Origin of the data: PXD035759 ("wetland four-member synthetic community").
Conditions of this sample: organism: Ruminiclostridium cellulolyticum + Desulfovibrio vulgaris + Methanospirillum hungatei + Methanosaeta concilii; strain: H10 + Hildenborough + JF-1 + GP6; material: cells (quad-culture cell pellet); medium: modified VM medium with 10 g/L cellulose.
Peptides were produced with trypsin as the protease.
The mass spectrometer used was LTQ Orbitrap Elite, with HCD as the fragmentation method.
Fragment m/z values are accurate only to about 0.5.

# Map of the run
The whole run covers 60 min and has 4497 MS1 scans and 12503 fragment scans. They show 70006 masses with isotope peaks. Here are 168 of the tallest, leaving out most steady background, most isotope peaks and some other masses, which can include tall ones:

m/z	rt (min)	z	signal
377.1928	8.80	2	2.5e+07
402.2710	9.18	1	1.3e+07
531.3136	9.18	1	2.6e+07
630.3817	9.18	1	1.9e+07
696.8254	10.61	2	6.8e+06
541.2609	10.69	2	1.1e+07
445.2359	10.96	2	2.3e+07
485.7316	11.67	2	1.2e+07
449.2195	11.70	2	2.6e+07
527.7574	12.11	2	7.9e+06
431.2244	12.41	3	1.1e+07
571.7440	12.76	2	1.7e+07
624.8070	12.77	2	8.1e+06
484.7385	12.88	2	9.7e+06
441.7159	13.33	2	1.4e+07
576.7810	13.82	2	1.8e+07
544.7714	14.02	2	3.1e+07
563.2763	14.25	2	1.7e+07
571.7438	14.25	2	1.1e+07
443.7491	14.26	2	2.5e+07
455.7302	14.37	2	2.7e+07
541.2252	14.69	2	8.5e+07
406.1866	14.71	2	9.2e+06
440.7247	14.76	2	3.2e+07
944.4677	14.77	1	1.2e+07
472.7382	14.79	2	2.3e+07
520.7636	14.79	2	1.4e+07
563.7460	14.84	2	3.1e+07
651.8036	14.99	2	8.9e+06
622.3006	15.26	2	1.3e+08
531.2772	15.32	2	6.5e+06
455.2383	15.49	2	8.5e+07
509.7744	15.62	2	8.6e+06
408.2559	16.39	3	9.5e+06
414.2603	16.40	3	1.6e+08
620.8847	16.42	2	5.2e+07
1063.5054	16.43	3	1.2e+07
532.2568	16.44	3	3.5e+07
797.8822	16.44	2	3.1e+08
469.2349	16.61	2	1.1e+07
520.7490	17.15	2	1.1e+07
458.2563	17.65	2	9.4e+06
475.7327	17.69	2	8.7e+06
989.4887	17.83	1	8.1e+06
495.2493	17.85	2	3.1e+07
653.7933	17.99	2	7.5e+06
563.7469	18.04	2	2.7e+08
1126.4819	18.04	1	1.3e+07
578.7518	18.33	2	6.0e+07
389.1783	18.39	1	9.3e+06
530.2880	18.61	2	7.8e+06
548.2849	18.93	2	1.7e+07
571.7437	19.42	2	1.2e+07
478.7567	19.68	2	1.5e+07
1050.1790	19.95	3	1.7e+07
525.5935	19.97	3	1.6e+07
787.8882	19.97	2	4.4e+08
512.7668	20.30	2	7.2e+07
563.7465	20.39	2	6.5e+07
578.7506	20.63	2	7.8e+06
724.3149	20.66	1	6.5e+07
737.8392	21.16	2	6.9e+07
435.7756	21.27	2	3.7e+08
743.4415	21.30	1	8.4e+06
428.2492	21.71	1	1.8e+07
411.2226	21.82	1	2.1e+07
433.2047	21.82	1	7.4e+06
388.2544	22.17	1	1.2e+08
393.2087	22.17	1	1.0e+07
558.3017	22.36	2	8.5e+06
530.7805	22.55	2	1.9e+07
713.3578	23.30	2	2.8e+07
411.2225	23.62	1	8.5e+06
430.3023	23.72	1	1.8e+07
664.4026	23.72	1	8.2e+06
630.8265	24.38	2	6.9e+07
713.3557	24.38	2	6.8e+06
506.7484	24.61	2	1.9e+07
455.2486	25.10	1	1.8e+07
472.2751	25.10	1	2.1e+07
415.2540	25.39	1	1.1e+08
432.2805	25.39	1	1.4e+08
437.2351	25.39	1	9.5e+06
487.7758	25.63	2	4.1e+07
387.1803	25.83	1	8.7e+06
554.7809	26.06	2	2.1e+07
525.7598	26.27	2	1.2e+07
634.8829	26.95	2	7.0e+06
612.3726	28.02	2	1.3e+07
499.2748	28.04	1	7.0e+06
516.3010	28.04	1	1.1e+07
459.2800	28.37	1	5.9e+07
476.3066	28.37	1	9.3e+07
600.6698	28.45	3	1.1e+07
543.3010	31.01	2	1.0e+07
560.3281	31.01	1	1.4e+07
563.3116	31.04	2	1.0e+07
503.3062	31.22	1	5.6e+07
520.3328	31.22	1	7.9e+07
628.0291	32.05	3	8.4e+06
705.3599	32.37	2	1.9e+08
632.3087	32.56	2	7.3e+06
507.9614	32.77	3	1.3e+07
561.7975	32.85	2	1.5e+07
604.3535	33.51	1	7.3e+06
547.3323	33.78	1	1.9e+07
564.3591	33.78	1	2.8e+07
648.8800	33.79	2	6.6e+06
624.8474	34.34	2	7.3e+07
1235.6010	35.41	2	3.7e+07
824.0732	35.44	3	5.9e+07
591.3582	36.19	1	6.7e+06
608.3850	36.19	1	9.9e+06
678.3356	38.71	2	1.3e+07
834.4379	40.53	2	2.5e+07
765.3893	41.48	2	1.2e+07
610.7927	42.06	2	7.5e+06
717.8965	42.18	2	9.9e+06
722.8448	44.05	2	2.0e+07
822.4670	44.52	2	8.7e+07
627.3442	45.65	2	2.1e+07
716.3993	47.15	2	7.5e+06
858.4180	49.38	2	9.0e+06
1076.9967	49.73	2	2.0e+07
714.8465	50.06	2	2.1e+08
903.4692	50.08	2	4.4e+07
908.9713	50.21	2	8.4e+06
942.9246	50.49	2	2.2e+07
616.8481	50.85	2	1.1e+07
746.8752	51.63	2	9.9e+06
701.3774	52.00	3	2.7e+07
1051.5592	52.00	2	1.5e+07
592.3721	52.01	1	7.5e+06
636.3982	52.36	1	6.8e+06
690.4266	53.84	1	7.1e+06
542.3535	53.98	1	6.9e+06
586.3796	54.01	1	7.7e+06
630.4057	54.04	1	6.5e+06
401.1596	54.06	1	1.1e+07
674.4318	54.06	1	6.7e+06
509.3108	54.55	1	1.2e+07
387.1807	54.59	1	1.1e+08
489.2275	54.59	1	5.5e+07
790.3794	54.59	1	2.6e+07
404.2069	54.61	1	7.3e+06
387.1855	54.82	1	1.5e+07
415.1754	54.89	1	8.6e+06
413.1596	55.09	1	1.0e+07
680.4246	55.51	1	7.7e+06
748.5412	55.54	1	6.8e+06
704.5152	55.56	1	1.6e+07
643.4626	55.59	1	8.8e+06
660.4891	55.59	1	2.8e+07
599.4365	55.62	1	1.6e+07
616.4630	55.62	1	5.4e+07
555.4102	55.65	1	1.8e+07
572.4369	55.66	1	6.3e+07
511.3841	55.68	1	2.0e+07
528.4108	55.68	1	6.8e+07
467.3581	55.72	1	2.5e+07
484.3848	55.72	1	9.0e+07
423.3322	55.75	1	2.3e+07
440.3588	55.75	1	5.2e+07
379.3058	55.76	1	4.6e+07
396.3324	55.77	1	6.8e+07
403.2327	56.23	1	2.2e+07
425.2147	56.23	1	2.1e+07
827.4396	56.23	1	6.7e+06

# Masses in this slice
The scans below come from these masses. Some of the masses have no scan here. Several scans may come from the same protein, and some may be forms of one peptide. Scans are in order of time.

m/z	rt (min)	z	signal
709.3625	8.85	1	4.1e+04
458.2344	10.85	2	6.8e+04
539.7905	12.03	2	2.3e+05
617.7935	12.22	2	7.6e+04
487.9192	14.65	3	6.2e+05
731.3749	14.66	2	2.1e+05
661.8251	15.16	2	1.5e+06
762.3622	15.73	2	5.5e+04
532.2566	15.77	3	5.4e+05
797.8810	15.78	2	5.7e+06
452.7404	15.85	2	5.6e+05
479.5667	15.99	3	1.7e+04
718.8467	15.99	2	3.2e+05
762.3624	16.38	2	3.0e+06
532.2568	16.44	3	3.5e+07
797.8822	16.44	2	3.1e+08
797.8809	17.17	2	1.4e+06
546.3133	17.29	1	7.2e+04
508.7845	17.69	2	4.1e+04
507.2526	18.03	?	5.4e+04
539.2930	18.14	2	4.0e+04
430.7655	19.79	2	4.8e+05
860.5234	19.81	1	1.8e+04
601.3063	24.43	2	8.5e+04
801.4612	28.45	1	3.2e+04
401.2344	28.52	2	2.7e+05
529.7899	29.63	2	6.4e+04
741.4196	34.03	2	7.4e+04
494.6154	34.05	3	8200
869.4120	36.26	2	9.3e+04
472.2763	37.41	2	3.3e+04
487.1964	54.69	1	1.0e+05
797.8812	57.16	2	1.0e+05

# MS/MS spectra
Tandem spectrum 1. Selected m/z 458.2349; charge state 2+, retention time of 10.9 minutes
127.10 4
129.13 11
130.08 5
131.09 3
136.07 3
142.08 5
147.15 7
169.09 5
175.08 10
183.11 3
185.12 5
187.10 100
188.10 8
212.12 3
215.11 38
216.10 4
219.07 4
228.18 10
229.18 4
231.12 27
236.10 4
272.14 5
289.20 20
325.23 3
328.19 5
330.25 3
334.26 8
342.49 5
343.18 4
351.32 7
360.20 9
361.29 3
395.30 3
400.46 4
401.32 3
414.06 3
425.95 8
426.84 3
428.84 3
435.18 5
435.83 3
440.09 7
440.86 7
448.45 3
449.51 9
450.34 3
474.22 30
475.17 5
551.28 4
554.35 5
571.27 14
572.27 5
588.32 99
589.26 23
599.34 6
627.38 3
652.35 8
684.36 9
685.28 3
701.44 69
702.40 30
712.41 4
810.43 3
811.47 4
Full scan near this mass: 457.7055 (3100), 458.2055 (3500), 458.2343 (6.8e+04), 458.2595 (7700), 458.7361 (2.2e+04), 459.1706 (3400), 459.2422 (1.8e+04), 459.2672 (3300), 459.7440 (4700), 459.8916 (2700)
Annotation: {"175.08": "y1", "289.20": "y2", "360.20": "y3", "474.22": "y4", "588.32": "y5", "701.44": "y6", "215.11": "b2", "328.19": "b3", "627.38": "b6", "272.14": "y2-NH3", "343.18": "y3-NH3", "571.27": "y5-NH3", "684.36": "y6-NH3", "187.10": "a2", "599.34": "a6", "449.51": "parent-H2O++", "361.29": "y3 M+1", "475.17": "y4 M+1", "572.27": "y5-NH3 M+1", "589.26": "y5 M+1", "685.28": "y6-NH3 M+1", "702.40": "y6 M+1"}
Peptide: DVINNANR
Estimated confidence: 0.99
Source protein: Butirosin biosynthesis protein H N-terminal domain-containing protein (Ccel_2391, B8I5I8)

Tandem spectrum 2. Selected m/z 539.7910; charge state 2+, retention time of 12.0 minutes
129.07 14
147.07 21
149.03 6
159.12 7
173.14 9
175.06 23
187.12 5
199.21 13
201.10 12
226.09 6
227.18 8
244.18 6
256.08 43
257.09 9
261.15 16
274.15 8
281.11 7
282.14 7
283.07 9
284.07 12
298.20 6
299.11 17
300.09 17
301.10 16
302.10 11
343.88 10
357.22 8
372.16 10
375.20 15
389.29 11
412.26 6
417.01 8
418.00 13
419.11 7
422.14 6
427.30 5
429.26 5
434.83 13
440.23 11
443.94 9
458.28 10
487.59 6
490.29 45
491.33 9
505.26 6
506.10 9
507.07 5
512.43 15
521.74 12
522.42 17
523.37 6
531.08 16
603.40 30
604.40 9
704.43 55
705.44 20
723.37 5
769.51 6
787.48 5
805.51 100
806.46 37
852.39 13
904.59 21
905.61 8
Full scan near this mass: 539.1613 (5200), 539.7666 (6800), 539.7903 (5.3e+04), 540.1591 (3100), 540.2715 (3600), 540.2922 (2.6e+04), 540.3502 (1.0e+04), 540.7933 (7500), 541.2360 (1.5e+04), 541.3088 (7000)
Annotation: {"261.15": "y2", "389.29": "y3", "490.29": "y4", "603.40": "y5", "704.43": "y6", "805.51": "y7", "904.59": "y8", "175.06": "b2", "274.15": "b3", "375.20": "b4", "244.18": "y2-NH3", "372.16": "y3-NH3", "787.48": "y7-H2O", "256.08": "b3-H2O", "357.22": "b4-H2O", "458.28": "b5-H2O", "147.07": "a2 or y1", "531.08": "parent-H2O++", "491.33": "y4 M+1", "604.40": "y5 M+1", "705.44": "y6 M+1", "806.46": "y7 M+1", "905.61": "y8 M+1"}
Peptide: SSVTTITQNK
Estimated confidence: 0.99
Source protein: Uncharacterized protein (Ccel_3122, B8I087)

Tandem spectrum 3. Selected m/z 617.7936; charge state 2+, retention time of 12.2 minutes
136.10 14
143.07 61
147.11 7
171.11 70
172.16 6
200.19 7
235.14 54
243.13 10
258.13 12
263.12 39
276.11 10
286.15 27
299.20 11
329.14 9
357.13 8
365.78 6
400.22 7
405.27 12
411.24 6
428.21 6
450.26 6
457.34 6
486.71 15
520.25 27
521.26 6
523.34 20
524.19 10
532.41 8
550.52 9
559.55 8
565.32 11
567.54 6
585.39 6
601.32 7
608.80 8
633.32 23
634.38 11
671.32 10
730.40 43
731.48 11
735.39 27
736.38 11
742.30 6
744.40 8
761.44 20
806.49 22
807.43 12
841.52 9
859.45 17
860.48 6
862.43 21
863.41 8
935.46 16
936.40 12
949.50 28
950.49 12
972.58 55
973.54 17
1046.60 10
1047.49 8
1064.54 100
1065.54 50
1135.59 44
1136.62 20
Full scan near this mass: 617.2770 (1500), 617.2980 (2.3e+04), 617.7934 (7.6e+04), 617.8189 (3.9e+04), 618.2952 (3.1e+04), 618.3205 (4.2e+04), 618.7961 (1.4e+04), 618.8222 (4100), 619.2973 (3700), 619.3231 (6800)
Annotation: {"147.11": "y1", "276.11": "y2", "405.27": "y3", "520.25": "y4", "633.32": "y5", "761.44": "y6", "862.43": "y7", "949.50": "y8", "1064.54": "y9", "1135.59": "y10", "171.11": "b2", "286.15": "b3", "744.40": "y6-NH3", "585.39": "b6-NH3", "143.07": "a2", "258.13": "a3 or y2-H2O", "608.80": "parent-H2O++", "521.26": "y4 M+1", "634.38": "y5 M+1", "863.41": "y7 M+1", "950.49": "y8 M+1", "1065.54": "y9 M+1", "1136.62": "y10 M+1"}
Peptide: VADSTQIDEEK
Estimated confidence: 0.99
Source protein: Uncharacterized protein (Ccel_3122, B8I087)

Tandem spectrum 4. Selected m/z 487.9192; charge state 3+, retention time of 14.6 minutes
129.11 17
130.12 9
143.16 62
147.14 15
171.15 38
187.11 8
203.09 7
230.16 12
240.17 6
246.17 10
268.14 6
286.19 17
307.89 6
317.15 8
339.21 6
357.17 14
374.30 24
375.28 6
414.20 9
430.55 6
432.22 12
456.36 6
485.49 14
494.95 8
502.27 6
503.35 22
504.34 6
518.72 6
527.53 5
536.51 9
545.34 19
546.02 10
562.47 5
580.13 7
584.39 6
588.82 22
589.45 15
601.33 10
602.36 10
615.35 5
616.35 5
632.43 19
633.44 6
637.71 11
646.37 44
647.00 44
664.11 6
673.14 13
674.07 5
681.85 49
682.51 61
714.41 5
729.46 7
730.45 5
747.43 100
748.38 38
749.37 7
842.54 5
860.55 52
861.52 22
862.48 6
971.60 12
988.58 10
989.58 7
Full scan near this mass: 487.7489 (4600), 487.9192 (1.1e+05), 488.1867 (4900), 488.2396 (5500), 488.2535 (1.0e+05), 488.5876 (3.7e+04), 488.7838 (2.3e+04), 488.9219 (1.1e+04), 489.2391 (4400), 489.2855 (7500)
Against scan 3, the neutral mass is about 227.16 Da heavier. The peaks in common include scan 3's b2, b3 and y1. Moved by the same mass: that scan's y2 to 503.35 (y4 here), y3 to 632.43 (y5 here), y4 to 747.43 (y6 here), y5 to 860.55 (y7 here), y6 to 988.58 (y8 here).
Annotation: {"147.14": "y1", "246.17": "y2", "374.30": "y3", "503.35": "y4", "632.43": "y5", "747.43": "y6", "860.55": "y7", "988.58": "y8", "494.95": "y8++", "545.34": "y9++", "588.82": "y10++", "646.37": "y11++", "681.85": "y12++", "171.15": "b2", "286.19": "b3", "129.11": "y1-H2O", "615.35": "y5-NH3", "842.54": "y7-H2O", "268.14": "b3-H2O", "584.39": "b6-H2O", "143.16": "a2", "375.28": "y3 M+1", "504.34": "y4 M+1", "633.44": "y5 M+1", "748.38": "y6 M+1", "861.52": "y7 M+1", "989.58": "y8 M+1"}
Peptide: VADSTQIDEEKVK
Estimated confidence: 0.99
Source protein: Uncharacterized protein (Ccel_3122, B8I087)

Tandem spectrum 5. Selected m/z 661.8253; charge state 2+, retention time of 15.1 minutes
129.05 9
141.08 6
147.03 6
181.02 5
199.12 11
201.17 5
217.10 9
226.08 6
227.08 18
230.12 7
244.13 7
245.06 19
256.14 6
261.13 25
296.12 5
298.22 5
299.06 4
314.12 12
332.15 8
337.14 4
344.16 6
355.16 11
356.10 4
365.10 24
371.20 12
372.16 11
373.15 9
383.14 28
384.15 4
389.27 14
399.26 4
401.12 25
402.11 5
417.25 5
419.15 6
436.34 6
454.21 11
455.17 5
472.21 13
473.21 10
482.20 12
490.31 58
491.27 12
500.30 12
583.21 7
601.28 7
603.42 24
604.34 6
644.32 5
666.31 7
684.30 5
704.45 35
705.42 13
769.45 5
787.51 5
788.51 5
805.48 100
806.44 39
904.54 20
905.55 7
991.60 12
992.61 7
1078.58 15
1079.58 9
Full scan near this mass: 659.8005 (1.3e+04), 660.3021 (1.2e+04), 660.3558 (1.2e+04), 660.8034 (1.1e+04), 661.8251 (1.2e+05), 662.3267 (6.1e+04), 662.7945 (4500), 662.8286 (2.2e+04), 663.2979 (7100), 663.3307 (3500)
Relative to scan 2, the neutral mass is about 244.07 Da heavier. The peaks in common include scan 2's y2, y3, y4, y5, y6, y7 and y8. Moved by the same mass: scan 2's b2 to 419.15 (b4 here).
Annotation: {"147.03": "y1", "261.13": "y2", "389.27": "y3", "490.31": "y4", "603.42": "y5", "704.45": "y6", "805.48": "y7", "904.54": "y8", "991.60": "y9", "1078.58": "y10", "245.06": "b2", "332.15": "b3", "419.15": "b4", "129.05": "y1-H2O", "244.13": "y2-NH3", "371.20": "y3-H2O", "472.21": "y4-H2O", "787.51": "y7-H2O", "788.51": "y7-NH3", "227.08": "b2-H2O", "314.12": "b3-H2O", "401.12": "b4-H2O", "500.30": "b5-H2O", "601.28": "b6-H2O", "217.10": "a2", "491.27": "y4 M+1", "604.34": "y5 M+1", "705.42": "y6 M+1", "806.44": "y7 M+1", "905.55": "y8 M+1", "992.61": "y9 M+1", "1079.58": "y10 M+1"}
Peptide: EDSSVTTITQNK
Estimated confidence: 0.99
Source protein: Uncharacterized protein (Ccel_3122, B8I087)

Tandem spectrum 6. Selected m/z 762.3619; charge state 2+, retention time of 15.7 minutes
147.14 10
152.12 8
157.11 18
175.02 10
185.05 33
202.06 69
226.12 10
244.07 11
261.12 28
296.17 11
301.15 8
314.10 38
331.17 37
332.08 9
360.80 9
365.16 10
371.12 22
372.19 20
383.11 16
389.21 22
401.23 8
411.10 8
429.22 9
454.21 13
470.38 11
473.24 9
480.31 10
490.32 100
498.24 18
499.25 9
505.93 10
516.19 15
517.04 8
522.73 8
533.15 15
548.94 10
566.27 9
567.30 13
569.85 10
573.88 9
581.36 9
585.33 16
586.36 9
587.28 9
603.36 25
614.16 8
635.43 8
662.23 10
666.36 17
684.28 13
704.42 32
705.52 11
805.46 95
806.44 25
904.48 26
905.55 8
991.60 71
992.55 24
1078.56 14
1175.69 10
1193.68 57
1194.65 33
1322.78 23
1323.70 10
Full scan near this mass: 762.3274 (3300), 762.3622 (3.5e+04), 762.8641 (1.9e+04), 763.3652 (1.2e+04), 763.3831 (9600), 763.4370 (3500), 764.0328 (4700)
Compared with scan 5, this peptide measures about 201.07 Da heavier. Recurring here: that scan's y3, y4, y5, y6, y7, y8, y9 and y10. Moved by the same mass: scan 5's b3 to 533.15 (b5 here).
Annotation: {"147.14": "y1", "261.12": "y2", "389.21": "y3", "490.32": "y4", "603.36": "y5", "704.42": "y6", "805.46": "y7", "904.48": "y8", "991.60": "y9", "1078.56": "y10", "1193.68": "y11", "1322.78": "y12", "202.06": "b2", "331.17": "b3", "533.15": "b5", "473.24": "y4-NH3", "585.33": "y5-H2O", "185.05": "b2-NH3", "314.10": "b3-NH3", "429.22": "b4-NH3", "516.19": "b5-NH3", "705.52": "y6 M+1", "806.44": "y7 M+1", "905.55": "y8 M+1", "992.55": "y9 M+1", "1194.65": "y11 M+1", "1323.70": "y12 M+1"}
Peptide: SNEDSSVTTITQNK
Estimated confidence: 0.99
Source protein: Uncharacterized protein (Ccel_3122, B8I087)

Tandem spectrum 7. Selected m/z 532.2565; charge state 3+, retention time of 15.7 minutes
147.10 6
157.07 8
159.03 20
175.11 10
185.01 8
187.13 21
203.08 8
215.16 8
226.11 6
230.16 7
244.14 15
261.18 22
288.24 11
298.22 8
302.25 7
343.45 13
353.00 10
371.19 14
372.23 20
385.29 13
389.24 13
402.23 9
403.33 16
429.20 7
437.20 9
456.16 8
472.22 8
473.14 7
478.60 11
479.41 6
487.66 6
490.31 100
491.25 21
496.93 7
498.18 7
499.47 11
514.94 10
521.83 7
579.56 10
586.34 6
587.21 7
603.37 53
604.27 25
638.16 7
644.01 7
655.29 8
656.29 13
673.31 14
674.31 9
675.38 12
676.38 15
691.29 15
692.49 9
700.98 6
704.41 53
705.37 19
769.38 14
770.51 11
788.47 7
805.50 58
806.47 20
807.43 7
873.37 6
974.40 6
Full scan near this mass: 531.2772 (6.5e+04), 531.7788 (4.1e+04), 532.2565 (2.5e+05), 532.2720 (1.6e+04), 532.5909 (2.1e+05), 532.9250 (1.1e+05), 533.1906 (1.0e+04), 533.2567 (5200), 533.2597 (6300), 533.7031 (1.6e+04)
Compared with scan 6, this peptide measures about 71.04 Da heavier. The peaks in common include that scan's y1, y2, y3, y4, y5, y6 and y7. Shifted by that mass: that scan's b3 to 402.23 (b4 here).
Annotation: {"147.10": "y1", "261.18": "y2", "389.24": "y3", "490.31": "y4", "603.37": "y5", "302.25": "y5++", "704.41": "y6", "353.00": "y6++", "805.50": "y7", "403.33": "y7++", "159.03": "b2", "402.23": "b4", "691.29": "b7", "244.14": "y2-NH3", "371.19": "y3-H2O", "372.23": "y3-NH3", "788.47": "y7-NH3", "587.21": "b6-NH3", "673.31": "b7-H2O", "873.37": "b9-H2O", "437.20": "b9-H2O++", "974.40": "b10-H2O", "491.25": "y4 M+1", "705.37": "y6 M+1", "806.47": "y7 M+1"}
Peptide: ASNEDSSVTTITQNK
Estimated confidence: 0.99
Source protein: Uncharacterized protein (Ccel_3122, B8I087)

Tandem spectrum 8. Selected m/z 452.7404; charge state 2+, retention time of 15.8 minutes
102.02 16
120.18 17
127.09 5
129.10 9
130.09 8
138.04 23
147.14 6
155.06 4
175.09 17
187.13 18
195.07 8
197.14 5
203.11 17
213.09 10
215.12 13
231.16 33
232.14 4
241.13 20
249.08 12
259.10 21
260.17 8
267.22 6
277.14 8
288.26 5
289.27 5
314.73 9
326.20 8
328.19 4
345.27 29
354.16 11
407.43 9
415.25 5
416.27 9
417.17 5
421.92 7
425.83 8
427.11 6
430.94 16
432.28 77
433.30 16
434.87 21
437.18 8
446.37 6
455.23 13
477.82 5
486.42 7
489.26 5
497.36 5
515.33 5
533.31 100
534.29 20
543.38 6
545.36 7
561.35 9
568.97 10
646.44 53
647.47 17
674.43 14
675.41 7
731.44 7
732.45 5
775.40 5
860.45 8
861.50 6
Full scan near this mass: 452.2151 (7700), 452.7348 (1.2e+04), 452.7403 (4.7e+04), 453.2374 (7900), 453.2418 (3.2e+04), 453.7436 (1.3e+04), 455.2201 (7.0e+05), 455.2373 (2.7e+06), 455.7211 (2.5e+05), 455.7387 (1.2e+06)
Annotation: {"175.09": "y1", "288.26": "y2", "345.27": "y3", "432.28": "y4", "533.31": "y5", "267.22": "y5++", "646.44": "y6", "775.40": "y7", "259.10": "b2", "328.19": "y3-NH3", "415.25": "y4-NH3", "515.33": "y5-H2O", "241.13": "b2-H2O", "354.16": "b3-H2O", "455.23": "b4-H2O", "102.02": "a1", "231.16": "a2", "433.30": "y4 M+1", "534.29": "y5 M+1", "647.47": "y6 M+1"}
Peptide: EELTSGIR
Estimated confidence: 0.99
Source protein: Baseplate protein J-like domain-containing protein (Ccel_1513, B8I239)

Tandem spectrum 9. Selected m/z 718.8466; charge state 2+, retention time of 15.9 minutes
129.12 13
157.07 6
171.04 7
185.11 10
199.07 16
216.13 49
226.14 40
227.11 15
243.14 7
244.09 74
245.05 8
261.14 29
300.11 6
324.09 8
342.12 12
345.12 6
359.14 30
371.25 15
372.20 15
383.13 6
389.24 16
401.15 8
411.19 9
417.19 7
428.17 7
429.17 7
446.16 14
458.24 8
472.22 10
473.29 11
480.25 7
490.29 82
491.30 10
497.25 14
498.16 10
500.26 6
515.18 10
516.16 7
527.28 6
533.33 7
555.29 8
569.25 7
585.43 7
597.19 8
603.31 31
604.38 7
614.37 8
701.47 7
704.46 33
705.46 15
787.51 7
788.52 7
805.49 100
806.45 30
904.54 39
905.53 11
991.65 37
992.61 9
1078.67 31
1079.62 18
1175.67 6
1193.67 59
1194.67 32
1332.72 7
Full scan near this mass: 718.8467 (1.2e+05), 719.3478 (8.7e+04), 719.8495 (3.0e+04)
Relative to scan 6, the neutral mass is about 87.03 Da lighter. The peaks in common include scan 6's y4, y5, y6, y7, y8, y9, y10 and y11. Shifted by that mass: scan 6's b3 to 244.09 (b2 here), b5 to 446.16 (b4 here).
Annotation: {"261.14": "y2", "389.24": "y3", "490.29": "y4", "603.31": "y5", "704.46": "y6", "805.49": "y7", "904.54": "y8", "991.65": "y9", "1078.67": "y10", "1193.67": "y11", "244.09": "b2", "359.14": "b3", "446.16": "b4", "533.33": "b5", "129.12": "y1-H2O", "243.14": "y2-H2O", "371.25": "y3-H2O", "472.22": "y4-H2O", "473.29": "y4-NH3", "585.43": "y5-H2O", "787.51": "y7-H2O", "788.52": "y7-NH3", "1175.67": "y11-H2O", "226.14": "b2-H2O", "342.12": "b3-NH3", "428.17": "b4-H2O", "515.18": "b5-H2O", "614.37": "b6-H2O", "216.13": "a2", "491.30": "y4 M+1", "705.46": "y6 M+1", "806.45": "y7 M+1", "905.53": "y8 M+1", "992.61": "y9 M+1", "1079.62": "y10 M+1", "1194.67": "y11 M+1"}
Peptide: NEDSSVTTITQNK
Estimated confidence: 0.99
Source protein: Uncharacterized protein (Ccel_3122, B8I087)

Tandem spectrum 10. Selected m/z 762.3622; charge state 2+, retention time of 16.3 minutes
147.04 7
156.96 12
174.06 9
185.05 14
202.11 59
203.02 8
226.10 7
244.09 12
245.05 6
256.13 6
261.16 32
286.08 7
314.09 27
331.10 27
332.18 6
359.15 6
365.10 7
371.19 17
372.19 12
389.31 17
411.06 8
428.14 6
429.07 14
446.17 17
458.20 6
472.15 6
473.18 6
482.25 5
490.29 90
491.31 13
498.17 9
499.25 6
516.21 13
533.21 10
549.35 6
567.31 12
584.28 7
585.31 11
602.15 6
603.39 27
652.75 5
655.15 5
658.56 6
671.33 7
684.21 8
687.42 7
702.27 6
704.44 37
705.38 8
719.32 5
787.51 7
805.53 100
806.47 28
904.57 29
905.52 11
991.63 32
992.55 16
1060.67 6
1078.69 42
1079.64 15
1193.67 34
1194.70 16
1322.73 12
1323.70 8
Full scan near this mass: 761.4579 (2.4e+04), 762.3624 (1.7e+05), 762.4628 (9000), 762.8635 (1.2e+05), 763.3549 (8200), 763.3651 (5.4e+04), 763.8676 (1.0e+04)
Same precursor as scan 6. Recurring here: scan 6's y5, y6, y7, y8, y9, y10, y11 and y12.
Annotation: {"147.04": "y1", "261.16": "y2", "389.31": "y3", "490.29": "y4", "603.39": "y5", "704.44": "y6", "805.53": "y7", "904.57": "y8", "991.63": "y9", "1078.69": "y10", "1193.67": "y11", "1322.73": "y12", "202.11": "b2", "331.10": "b3", "446.17": "b4", "533.21": "b5", "719.32": "b7", "244.09": "y2-NH3", "371.19": "y3-H2O", "473.18": "y4-NH3", "585.31": "y5-H2O", "687.42": "y6-NH3", "787.51": "y7-H2O", "1060.67": "y10-H2O", "185.05": "b2-NH3", "314.09": "b3-NH3", "428.14": "b4-H2O", "429.07": "b4-NH3", "516.21": "b5-NH3", "602.15": "b6-H2O", "702.27": "b7-NH3", "174.06": "a2", "491.31": "y4 M+1", "705.38": "y6 M+1", "806.47": "y7 M+1", "905.52": "y8 M+1", "992.55": "y9 M+1", "1079.64": "y10 M+1", "1194.70": "y11 M+1", "1323.70": "y12 M+1"}
Peptide: SNEDSSVTTITQNK
Estimated confidence: 0.99
Source protein: Uncharacterized protein (Ccel_3122, B8I087)

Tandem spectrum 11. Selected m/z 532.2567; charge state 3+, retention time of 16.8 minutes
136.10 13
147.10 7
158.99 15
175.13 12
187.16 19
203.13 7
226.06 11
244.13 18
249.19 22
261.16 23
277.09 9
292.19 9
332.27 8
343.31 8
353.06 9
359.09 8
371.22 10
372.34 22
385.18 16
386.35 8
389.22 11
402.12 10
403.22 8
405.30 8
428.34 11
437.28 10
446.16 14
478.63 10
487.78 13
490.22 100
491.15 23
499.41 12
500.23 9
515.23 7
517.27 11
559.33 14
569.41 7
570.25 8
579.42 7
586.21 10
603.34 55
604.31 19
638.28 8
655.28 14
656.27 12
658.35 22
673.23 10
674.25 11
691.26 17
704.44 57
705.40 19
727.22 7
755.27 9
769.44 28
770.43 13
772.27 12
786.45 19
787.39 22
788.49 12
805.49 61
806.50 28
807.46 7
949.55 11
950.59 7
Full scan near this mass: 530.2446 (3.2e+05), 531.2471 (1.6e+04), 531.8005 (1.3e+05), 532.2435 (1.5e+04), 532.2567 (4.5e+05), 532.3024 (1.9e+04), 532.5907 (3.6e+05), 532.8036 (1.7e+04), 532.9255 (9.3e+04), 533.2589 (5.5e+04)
Same precursor as scan 7. Recurring here: that scan's b7, y1, y2, y3, y4, y5, y6 and y7.
Annotation: {"147.10": "y1", "261.16": "y2", "389.22": "y3", "490.22": "y4", "603.34": "y5", "704.44": "y6", "805.49": "y7", "158.99": "b2", "402.12": "b4", "517.27": "b5", "691.26": "b7", "446.16": "b9++", "244.13": "y2-NH3", "371.22": "y3-H2O", "385.18": "b4-NH3", "586.21": "b6-H2O", "673.23": "b7-H2O", "772.27": "b8-H2O", "437.28": "b9-H2O++", "491.15": "y4 M+1", "705.40": "y6 M+1", "806.50": "y7 M+1"}
Peptide: ASNEDSSVTTITQNK
Estimated confidence: 0.99
Source protein: Uncharacterized protein (Ccel_3122, B8I087)

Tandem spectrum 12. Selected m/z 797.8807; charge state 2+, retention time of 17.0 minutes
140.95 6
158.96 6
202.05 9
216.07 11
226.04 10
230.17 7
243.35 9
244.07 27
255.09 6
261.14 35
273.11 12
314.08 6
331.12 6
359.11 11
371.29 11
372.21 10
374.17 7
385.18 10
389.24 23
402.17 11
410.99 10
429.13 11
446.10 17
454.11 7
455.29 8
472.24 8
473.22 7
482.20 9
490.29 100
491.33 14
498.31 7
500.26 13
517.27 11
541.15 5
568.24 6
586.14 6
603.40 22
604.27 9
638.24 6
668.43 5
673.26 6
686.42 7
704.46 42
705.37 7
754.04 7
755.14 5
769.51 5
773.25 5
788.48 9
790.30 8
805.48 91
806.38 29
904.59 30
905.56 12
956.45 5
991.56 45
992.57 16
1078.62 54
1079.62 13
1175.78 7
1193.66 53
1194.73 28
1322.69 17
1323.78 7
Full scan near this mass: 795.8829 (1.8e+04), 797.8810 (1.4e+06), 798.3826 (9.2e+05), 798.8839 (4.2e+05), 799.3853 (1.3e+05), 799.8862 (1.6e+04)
The same neutral mass as scan 7, in a different charge state. Shared peaks include that scan's b4, y2, y3, y4, y5, y6 and y7.
Annotation: {"261.14": "y2", "389.24": "y3", "490.29": "y4", "603.40": "y5", "704.46": "y6", "805.48": "y7", "904.59": "y8", "991.56": "y9", "1078.62": "y10", "1193.66": "y11", "1322.69": "y12", "273.11": "b3", "402.17": "b4", "517.27": "b5", "604.27": "b6", "790.30": "b8", "371.29": "y3-H2O", "472.24": "y4-H2O", "686.42": "y6-H2O", "788.48": "y7-NH3", "1175.78": "y11-H2O", "255.09": "b3-H2O", "385.18": "b4-NH3", "500.26": "b5-NH3", "586.14": "b6-H2O", "673.26": "b7-H2O", "773.25": "b8-NH3", "374.17": "a4", "491.33": "y4 M+1", "705.37": "y6 M+1", "806.38": "y7 M+1", "905.56": "y8 M+1", "992.57": "y9 M+1", "1079.62": "y10 M+1", "1194.73": "y11 M+1", "1323.78": "y12 M+1"}
Peptide: ASNEDSSVTTITQNK
Estimated confidence: 0.99
Source protein: Uncharacterized protein (Ccel_3122, B8I087)

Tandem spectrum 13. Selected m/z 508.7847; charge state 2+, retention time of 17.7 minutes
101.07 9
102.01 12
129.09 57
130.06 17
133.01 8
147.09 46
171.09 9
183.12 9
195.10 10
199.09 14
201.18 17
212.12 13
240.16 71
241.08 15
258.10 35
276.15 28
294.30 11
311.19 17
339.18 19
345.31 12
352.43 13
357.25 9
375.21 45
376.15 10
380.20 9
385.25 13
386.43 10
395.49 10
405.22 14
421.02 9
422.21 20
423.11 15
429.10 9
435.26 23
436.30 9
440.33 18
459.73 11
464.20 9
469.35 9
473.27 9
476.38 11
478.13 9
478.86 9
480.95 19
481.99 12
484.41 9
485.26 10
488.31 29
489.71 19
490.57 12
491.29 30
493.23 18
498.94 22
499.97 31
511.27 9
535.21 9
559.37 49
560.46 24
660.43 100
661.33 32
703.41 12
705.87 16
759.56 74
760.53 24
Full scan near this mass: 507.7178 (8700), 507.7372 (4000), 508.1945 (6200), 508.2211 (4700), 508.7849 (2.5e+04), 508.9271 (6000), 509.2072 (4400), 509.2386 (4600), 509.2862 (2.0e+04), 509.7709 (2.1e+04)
Annotation: {"147.09": "y1", "276.15": "y2", "375.21": "y3", "488.31": "y4", "559.37": "y5", "660.43": "y6", "759.56": "y7", "380.20": "y7++", "258.10": "b2", "129.09": "y1-H2O", "240.16": "b2-H2O", "339.18": "b3-H2O", "511.27": "b5-H2O", "102.01": "a1", "357.25": "b3 or y3-H2O", "499.97": "parent-H2O++", "376.15": "y3 M+1", "560.46": "y5 M+1", "661.33": "y6 M+1", "760.53": "y7 M+1"}
Peptide: EQVTAIVEK
Estimated confidence: 0.99
Source protein: Uncharacterized protein (Ccel_3122, B8I087)

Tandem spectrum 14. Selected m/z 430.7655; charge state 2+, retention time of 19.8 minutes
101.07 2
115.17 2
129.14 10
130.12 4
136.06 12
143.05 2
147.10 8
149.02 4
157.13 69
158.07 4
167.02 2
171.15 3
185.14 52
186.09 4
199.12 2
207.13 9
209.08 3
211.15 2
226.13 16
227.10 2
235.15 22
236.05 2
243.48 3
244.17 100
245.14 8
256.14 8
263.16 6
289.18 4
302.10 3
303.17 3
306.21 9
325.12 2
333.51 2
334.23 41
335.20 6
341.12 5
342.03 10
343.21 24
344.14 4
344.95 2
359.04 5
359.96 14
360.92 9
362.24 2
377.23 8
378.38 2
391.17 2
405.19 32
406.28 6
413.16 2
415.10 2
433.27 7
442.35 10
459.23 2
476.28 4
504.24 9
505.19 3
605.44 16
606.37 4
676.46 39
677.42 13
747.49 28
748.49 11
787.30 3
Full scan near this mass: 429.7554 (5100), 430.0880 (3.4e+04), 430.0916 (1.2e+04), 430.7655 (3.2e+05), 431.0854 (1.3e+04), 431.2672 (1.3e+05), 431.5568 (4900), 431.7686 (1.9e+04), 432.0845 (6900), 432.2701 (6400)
Annotation: {"147.10": "y1", "244.17": "y2", "343.21": "y3", "442.35": "y4", "605.44": "y5", "676.46": "y6", "747.49": "y7", "185.14": "b2", "256.14": "b3", "129.14": "y1-H2O", "226.13": "y2-H2O", "157.13": "a2", "136.06": "immonium Y", "606.37": "y5 M+1", "677.42": "y6 M+1", "748.49": "y7 M+1"}
Peptide: LAAYVVPK
Estimated confidence: 0.99
Source protein: Amino acid adenylation domain protein (Ccel_0977, B8I979)

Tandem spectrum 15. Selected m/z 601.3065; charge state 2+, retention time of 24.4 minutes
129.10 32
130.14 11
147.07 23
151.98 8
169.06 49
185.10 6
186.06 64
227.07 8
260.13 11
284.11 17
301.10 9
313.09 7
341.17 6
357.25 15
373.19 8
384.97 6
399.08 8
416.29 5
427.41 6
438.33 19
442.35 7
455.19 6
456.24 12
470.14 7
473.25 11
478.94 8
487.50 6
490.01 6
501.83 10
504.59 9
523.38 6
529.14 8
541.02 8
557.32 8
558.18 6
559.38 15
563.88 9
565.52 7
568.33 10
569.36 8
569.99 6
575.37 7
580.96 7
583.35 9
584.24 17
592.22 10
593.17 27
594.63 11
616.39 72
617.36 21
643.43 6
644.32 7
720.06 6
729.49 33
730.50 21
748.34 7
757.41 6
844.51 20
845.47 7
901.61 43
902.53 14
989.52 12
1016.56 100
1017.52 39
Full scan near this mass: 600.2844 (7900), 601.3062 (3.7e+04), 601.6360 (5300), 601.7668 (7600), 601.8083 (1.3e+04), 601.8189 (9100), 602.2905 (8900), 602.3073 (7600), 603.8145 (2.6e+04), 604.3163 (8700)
Annotation: {"147.07": "y1", "260.13": "y2", "373.19": "y3", "559.38": "y5", "616.39": "y6", "729.49": "y7", "844.51": "y8", "901.61": "y9", "1016.56": "y10", "186.06": "b2", "301.10": "b3", "473.25": "b5", "643.43": "b7", "129.10": "y1-H2O", "169.06": "b2-NH3", "284.11": "b3-NH3", "341.17": "b4-NH3", "455.19": "b5-H2O", "456.24": "b5-NH3", "568.33": "b6-H2O", "592.22": "parent-H2O++", "617.36": "y6 M+1", "845.47": "y8 M+1", "902.53": "y9 M+1", "1017.52": "y10 M+1"}
Peptide: GQDGDIGGEIIK
Estimated confidence: 0.99
Source protein: Transcriptional regulator, AraC family (Ccel_0186, B8I4L9)

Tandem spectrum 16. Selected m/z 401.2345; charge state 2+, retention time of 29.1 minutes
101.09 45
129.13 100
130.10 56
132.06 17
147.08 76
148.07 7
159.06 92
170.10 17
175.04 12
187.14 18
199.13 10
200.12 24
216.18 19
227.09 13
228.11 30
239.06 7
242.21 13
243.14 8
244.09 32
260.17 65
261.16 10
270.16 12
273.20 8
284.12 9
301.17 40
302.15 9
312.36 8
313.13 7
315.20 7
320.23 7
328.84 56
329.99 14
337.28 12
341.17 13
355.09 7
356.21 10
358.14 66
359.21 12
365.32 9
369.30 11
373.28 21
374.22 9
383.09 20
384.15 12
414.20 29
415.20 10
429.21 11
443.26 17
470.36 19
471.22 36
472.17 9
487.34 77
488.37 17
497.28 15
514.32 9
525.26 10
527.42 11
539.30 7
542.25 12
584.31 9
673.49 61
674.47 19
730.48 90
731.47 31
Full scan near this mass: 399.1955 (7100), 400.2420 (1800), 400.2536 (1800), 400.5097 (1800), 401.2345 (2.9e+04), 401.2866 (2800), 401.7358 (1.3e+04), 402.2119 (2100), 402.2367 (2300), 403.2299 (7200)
Annotation: {"147.08": "y1", "260.17": "y2", "373.28": "y3", "487.34": "y4", "244.09": "y4++", "673.49": "y5", "337.28": "y5++", "730.48": "y6", "129.13": "b2", "315.20": "b3", "429.21": "b4", "542.25": "b5", "242.21": "y2-H2O", "470.36": "y4-NH3", "525.26": "b5-NH3", "101.09": "a2", "514.32": "a5", "159.06": "immonium W", "488.37": "y4 M+1", "674.47": "y5 M+1", "731.47": "y6 M+1"}
Peptide: AGWNIIK
Estimated confidence: 0.99
Source protein: Uncharacterized protein (Ccel_3122, B8I087)

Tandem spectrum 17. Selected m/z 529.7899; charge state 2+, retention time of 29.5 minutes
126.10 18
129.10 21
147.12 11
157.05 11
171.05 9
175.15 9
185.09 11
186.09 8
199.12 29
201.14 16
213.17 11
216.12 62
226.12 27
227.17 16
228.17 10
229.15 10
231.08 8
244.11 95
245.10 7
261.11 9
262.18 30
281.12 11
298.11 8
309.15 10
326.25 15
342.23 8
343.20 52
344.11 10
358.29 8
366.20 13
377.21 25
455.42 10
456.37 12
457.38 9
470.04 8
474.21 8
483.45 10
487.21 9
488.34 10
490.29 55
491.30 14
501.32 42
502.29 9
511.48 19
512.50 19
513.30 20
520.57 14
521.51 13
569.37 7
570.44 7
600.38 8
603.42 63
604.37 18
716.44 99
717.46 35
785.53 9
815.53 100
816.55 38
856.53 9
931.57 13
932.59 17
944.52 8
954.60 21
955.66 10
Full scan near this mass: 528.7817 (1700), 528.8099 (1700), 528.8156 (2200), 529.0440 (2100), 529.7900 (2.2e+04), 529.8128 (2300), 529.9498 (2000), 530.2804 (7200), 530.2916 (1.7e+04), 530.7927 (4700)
Annotation: {"147.12": "y1", "262.18": "y2", "377.21": "y3", "490.29": "y4", "603.42": "y5", "716.44": "y6", "815.53": "y7", "944.52": "y8", "244.11": "b2", "343.20": "b3", "456.37": "b4", "569.37": "b5", "129.10": "y1-H2O", "226.12": "b2-H2O", "326.25": "b3-NH3", "216.12": "a2", "491.30": "y4 M+1", "604.37": "y5 M+1", "717.46": "y6 M+1", "816.55": "y7 M+1"}
Peptide: NEVLLLDDK
Estimated confidence: 0.99
Source protein: FG-GAP repeat protein (DVU_3190, Q725K4, Nitratidesulfovibrio vulgaris)

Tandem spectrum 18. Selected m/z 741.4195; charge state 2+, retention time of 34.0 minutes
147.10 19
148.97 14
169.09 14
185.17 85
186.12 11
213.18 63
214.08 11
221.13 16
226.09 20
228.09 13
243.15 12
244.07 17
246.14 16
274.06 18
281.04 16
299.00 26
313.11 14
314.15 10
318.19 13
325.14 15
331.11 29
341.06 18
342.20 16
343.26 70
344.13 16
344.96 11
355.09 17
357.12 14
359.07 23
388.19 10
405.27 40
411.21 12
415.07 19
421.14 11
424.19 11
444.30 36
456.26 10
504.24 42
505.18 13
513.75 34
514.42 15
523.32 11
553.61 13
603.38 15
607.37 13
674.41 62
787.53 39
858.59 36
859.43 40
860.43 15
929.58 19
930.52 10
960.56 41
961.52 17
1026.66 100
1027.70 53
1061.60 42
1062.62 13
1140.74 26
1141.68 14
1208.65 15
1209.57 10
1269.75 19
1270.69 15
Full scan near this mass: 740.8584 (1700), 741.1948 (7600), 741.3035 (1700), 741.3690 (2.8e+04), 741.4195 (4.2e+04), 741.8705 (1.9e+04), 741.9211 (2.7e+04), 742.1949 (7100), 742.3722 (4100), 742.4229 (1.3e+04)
Annotation: {"147.10": "y1", "318.19": "y3", "405.27": "y4", "504.24": "y5", "603.38": "y6", "674.41": "y7", "787.53": "y8", "858.59": "y9", "929.58": "y10", "1026.66": "y11", "513.75": "y11++", "1140.74": "y12", "1269.75": "y13", "213.18": "b2", "456.26": "b4", "388.19": "y4-NH3", "607.37": "b6-NH3", "960.56": "b10-H2O", "185.17": "a2", "505.18": "y5 M+1", "930.52": "y10 M+1", "961.52": "b10-H2O M+1", "1027.70": "y11 M+1", "1141.68": "y12 M+1", "1270.69": "y13 M+1"}
Peptide: VLENPAALAVVSNGK
Estimated confidence: 0.99
Source protein: Amino acid adenylation domain protein (Ccel_0977, B8I979)

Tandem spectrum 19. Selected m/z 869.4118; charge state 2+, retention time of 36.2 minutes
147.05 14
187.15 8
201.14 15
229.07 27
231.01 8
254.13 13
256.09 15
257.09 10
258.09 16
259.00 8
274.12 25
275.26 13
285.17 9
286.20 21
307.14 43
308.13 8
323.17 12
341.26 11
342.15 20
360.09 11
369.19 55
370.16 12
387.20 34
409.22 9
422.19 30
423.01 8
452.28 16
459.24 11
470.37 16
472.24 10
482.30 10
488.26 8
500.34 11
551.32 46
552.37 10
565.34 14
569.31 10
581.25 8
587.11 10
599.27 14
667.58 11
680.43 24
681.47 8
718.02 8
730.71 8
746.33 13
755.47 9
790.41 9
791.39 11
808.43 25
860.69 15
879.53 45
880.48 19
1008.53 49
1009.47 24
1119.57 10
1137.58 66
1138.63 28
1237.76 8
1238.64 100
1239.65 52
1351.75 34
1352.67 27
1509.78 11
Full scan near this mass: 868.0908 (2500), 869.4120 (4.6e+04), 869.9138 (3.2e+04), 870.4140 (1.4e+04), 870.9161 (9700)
Annotation: {"147.05": "y1", "275.26": "y2", "422.19": "y3", "551.32": "y4", "680.43": "y5", "808.43": "y6", "879.53": "y7", "1008.53": "y8", "1137.58": "y9", "569.31": "y9++", "1238.64": "y10", "1351.75": "y11", "1509.78": "y13", "755.47": "y13++", "229.07": "b2", "286.20": "b3", "387.20": "b4", "500.34": "b5", "790.41": "y6-H2O", "791.39": "y6-NH3", "1119.57": "y9-H2O", "718.02": "y12-H2O++", "369.19": "b4-H2O", "482.30": "b5-H2O", "201.14": "a2", "472.24": "a5", "258.09": "a3 or y2-NH3", "860.69": "parent-H2O++", "370.16": "b4-H2O M+1", "423.01": "y3 M+1", "552.37": "y4 M+1", "681.47": "y5 M+1", "880.48": "y7 M+1", "1009.47": "y8 M+1", "1138.63": "y9 M+1", "1239.65": "y10 M+1", "1352.67": "y11 M+1"}
Peptide: IDGTLTEEAQEEFQK
Estimated confidence: 0.99
Source protein: Heat shock protein DnaJ domain protein (Ccel_0397, B8I5W5)

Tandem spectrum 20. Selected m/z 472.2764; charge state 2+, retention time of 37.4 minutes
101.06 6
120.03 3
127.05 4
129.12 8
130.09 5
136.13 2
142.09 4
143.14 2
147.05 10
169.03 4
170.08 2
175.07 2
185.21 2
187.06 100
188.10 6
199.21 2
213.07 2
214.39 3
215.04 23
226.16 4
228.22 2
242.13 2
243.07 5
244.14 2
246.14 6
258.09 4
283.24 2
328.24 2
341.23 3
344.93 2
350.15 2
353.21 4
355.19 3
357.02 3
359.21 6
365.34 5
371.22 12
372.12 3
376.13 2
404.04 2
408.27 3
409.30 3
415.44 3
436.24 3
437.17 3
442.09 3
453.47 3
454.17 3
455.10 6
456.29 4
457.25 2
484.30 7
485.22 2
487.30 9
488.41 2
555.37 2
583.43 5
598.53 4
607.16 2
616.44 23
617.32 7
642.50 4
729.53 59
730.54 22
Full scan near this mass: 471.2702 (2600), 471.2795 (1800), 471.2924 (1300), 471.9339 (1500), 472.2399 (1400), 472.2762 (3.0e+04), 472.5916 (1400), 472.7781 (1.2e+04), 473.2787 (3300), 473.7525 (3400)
Annotation: {"147.05": "y1", "246.14": "y2", "359.21": "y3", "487.30": "y4", "616.44": "y5", "729.53": "y6", "215.04": "b2", "328.24": "b3", "129.12": "y1-H2O", "341.23": "y3-H2O", "187.06": "a2", "488.41": "y4 M+1", "617.32": "y5 M+1", "730.54": "y6 M+1"}
Peptide: DVLEQLVK
Estimated confidence: 0.90
Source protein: Uncharacterized protein (Ccel_3122, B8I087)

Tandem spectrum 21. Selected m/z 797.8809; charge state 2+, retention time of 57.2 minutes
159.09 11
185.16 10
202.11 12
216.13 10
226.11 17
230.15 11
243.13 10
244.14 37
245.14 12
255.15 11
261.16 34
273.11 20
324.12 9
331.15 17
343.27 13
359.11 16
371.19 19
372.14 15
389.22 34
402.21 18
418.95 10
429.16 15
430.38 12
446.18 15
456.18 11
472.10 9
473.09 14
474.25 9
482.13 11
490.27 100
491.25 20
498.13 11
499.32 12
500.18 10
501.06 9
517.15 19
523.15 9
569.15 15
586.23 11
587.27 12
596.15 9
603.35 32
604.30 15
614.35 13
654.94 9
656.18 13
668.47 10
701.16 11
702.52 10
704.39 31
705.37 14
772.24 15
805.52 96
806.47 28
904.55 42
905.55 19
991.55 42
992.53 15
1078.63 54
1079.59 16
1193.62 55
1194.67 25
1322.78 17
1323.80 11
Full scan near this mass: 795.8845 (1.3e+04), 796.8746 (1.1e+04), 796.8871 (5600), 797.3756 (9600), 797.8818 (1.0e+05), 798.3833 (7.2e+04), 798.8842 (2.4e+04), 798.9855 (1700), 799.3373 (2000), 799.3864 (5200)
The same precursor as scan 12, but 40 min later. Recurring here: scan 12's y5, y6, y7, y8, y9, y10, y11 and y12.
Annotation: {"261.16": "y2", "389.22": "y3", "490.27": "y4", "603.35": "y5", "704.39": "y6", "805.52": "y7", "904.55": "y8", "991.55": "y9", "1078.63": "y10", "1193.62": "y11", "1322.78": "y12", "159.09": "b2", "273.11": "b3", "402.21": "b4", "517.15": "b5", "243.13": "y2-H2O", "244.14": "y2-NH3", "371.19": "y3-H2O", "255.15": "b3-H2O", "586.23": "b6-H2O", "587.27": "b6-NH3", "772.24": "b8-H2O", "491.25": "y4 M+1", "705.37": "y6 M+1", "806.47": "y7 M+1", "905.55": "y8 M+1", "992.53": "y9 M+1", "1079.59": "y10 M+1", "1194.67": "y11 M+1", "1323.80": "y12 M+1"}
Peptide: ASNEDSSVTTITQNK
Estimated confidence: 0.99
Source protein: Uncharacterized protein (Ccel_3122, B8I087)

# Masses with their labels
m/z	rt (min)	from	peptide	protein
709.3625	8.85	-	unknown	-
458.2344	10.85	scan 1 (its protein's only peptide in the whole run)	DVINNANR	Butirosin biosynthesis protein H N-terminal domain-containing protein (B8I5I8) (rests on one peptide)
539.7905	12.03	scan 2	SSVTTITQNK	Uncharacterized protein (B8I087)
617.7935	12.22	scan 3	VADSTQIDEEK	Uncharacterized protein (B8I087)
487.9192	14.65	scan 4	VADSTQIDEEKVK	Uncharacterized protein (B8I087)
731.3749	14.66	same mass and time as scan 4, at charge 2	VADSTQIDEEKVK	Uncharacterized protein (B8I087)
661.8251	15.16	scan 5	EDSSVTTITQNK	Uncharacterized protein (B8I087)
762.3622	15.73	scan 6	SNEDSSVTTITQNK	Uncharacterized protein (B8I087)
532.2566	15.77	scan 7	ASNEDSSVTTITQNK	Uncharacterized protein (B8I087)
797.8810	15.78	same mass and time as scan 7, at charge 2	ASNEDSSVTTITQNK	Uncharacterized protein (B8I087)
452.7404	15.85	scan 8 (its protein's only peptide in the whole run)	EELTSGIR	Baseplate protein J-like domain-containing protein (B8I239) (rests on one peptide)
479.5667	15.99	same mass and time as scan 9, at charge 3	NEDSSVTTITQNK	Uncharacterized protein (B8I087)
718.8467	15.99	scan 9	NEDSSVTTITQNK	Uncharacterized protein (B8I087)
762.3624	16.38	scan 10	SNEDSSVTTITQNK	Uncharacterized protein (B8I087)
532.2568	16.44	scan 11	ASNEDSSVTTITQNK	Uncharacterized protein (B8I087)
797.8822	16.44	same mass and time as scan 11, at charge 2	ASNEDSSVTTITQNK	Uncharacterized protein (B8I087)
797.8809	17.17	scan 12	ASNEDSSVTTITQNK	Uncharacterized protein (B8I087)
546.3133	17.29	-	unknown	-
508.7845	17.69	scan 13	EQVTAIVEK	Uncharacterized protein (B8I087)
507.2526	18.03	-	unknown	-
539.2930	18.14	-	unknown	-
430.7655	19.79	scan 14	LAAYVVPK	Amino acid adenylation domain protein (B8I979)
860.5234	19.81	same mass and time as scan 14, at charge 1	LAAYVVPK	Amino acid adenylation domain protein (B8I979)
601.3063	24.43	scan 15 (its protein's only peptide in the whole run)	GQDGDIGGEIIK	Transcriptional regulator, AraC family (B8I4L9) (rests on one peptide)
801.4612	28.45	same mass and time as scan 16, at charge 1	AGWNIIK	Uncharacterized protein (B8I087)
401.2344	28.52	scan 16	AGWNIIK	Uncharacterized protein (B8I087)
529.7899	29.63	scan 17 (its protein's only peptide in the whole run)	NEVLLLDDK	FG-GAP repeat protein (Q725K4) (rests on one peptide)
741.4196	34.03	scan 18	VLENPAALAVVSNGK	Amino acid adenylation domain protein (B8I979)
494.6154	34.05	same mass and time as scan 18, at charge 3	VLENPAALAVVSNGK	Amino acid adenylation domain protein (B8I979)
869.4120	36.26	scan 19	IDGTLTEEAQEEFQK	Heat shock protein DnaJ domain protein (B8I5W5)
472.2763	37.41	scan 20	DVLEQLVK	Uncharacterized protein (B8I087)
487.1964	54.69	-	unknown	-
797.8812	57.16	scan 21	ASNEDSSVTTITQNK	Uncharacterized protein (B8I087)

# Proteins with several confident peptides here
- Scans 2, 3, 4, 5, 6, 7, 9, 10, 11, 12, 13, 16, 20 and 21: 10 peptides of Uncharacterized protein (Ccel_3122, B8I087). These scans cover residues 27-62, 72-80 and 125-131 of its 189 residues.
- Scans 14 and 18: 2 peptides of Amino acid adenylation domain protein (Ccel_0977, B8I979). These scans cover residues 2852-2866 and 3283-3290 of its 3739 residues.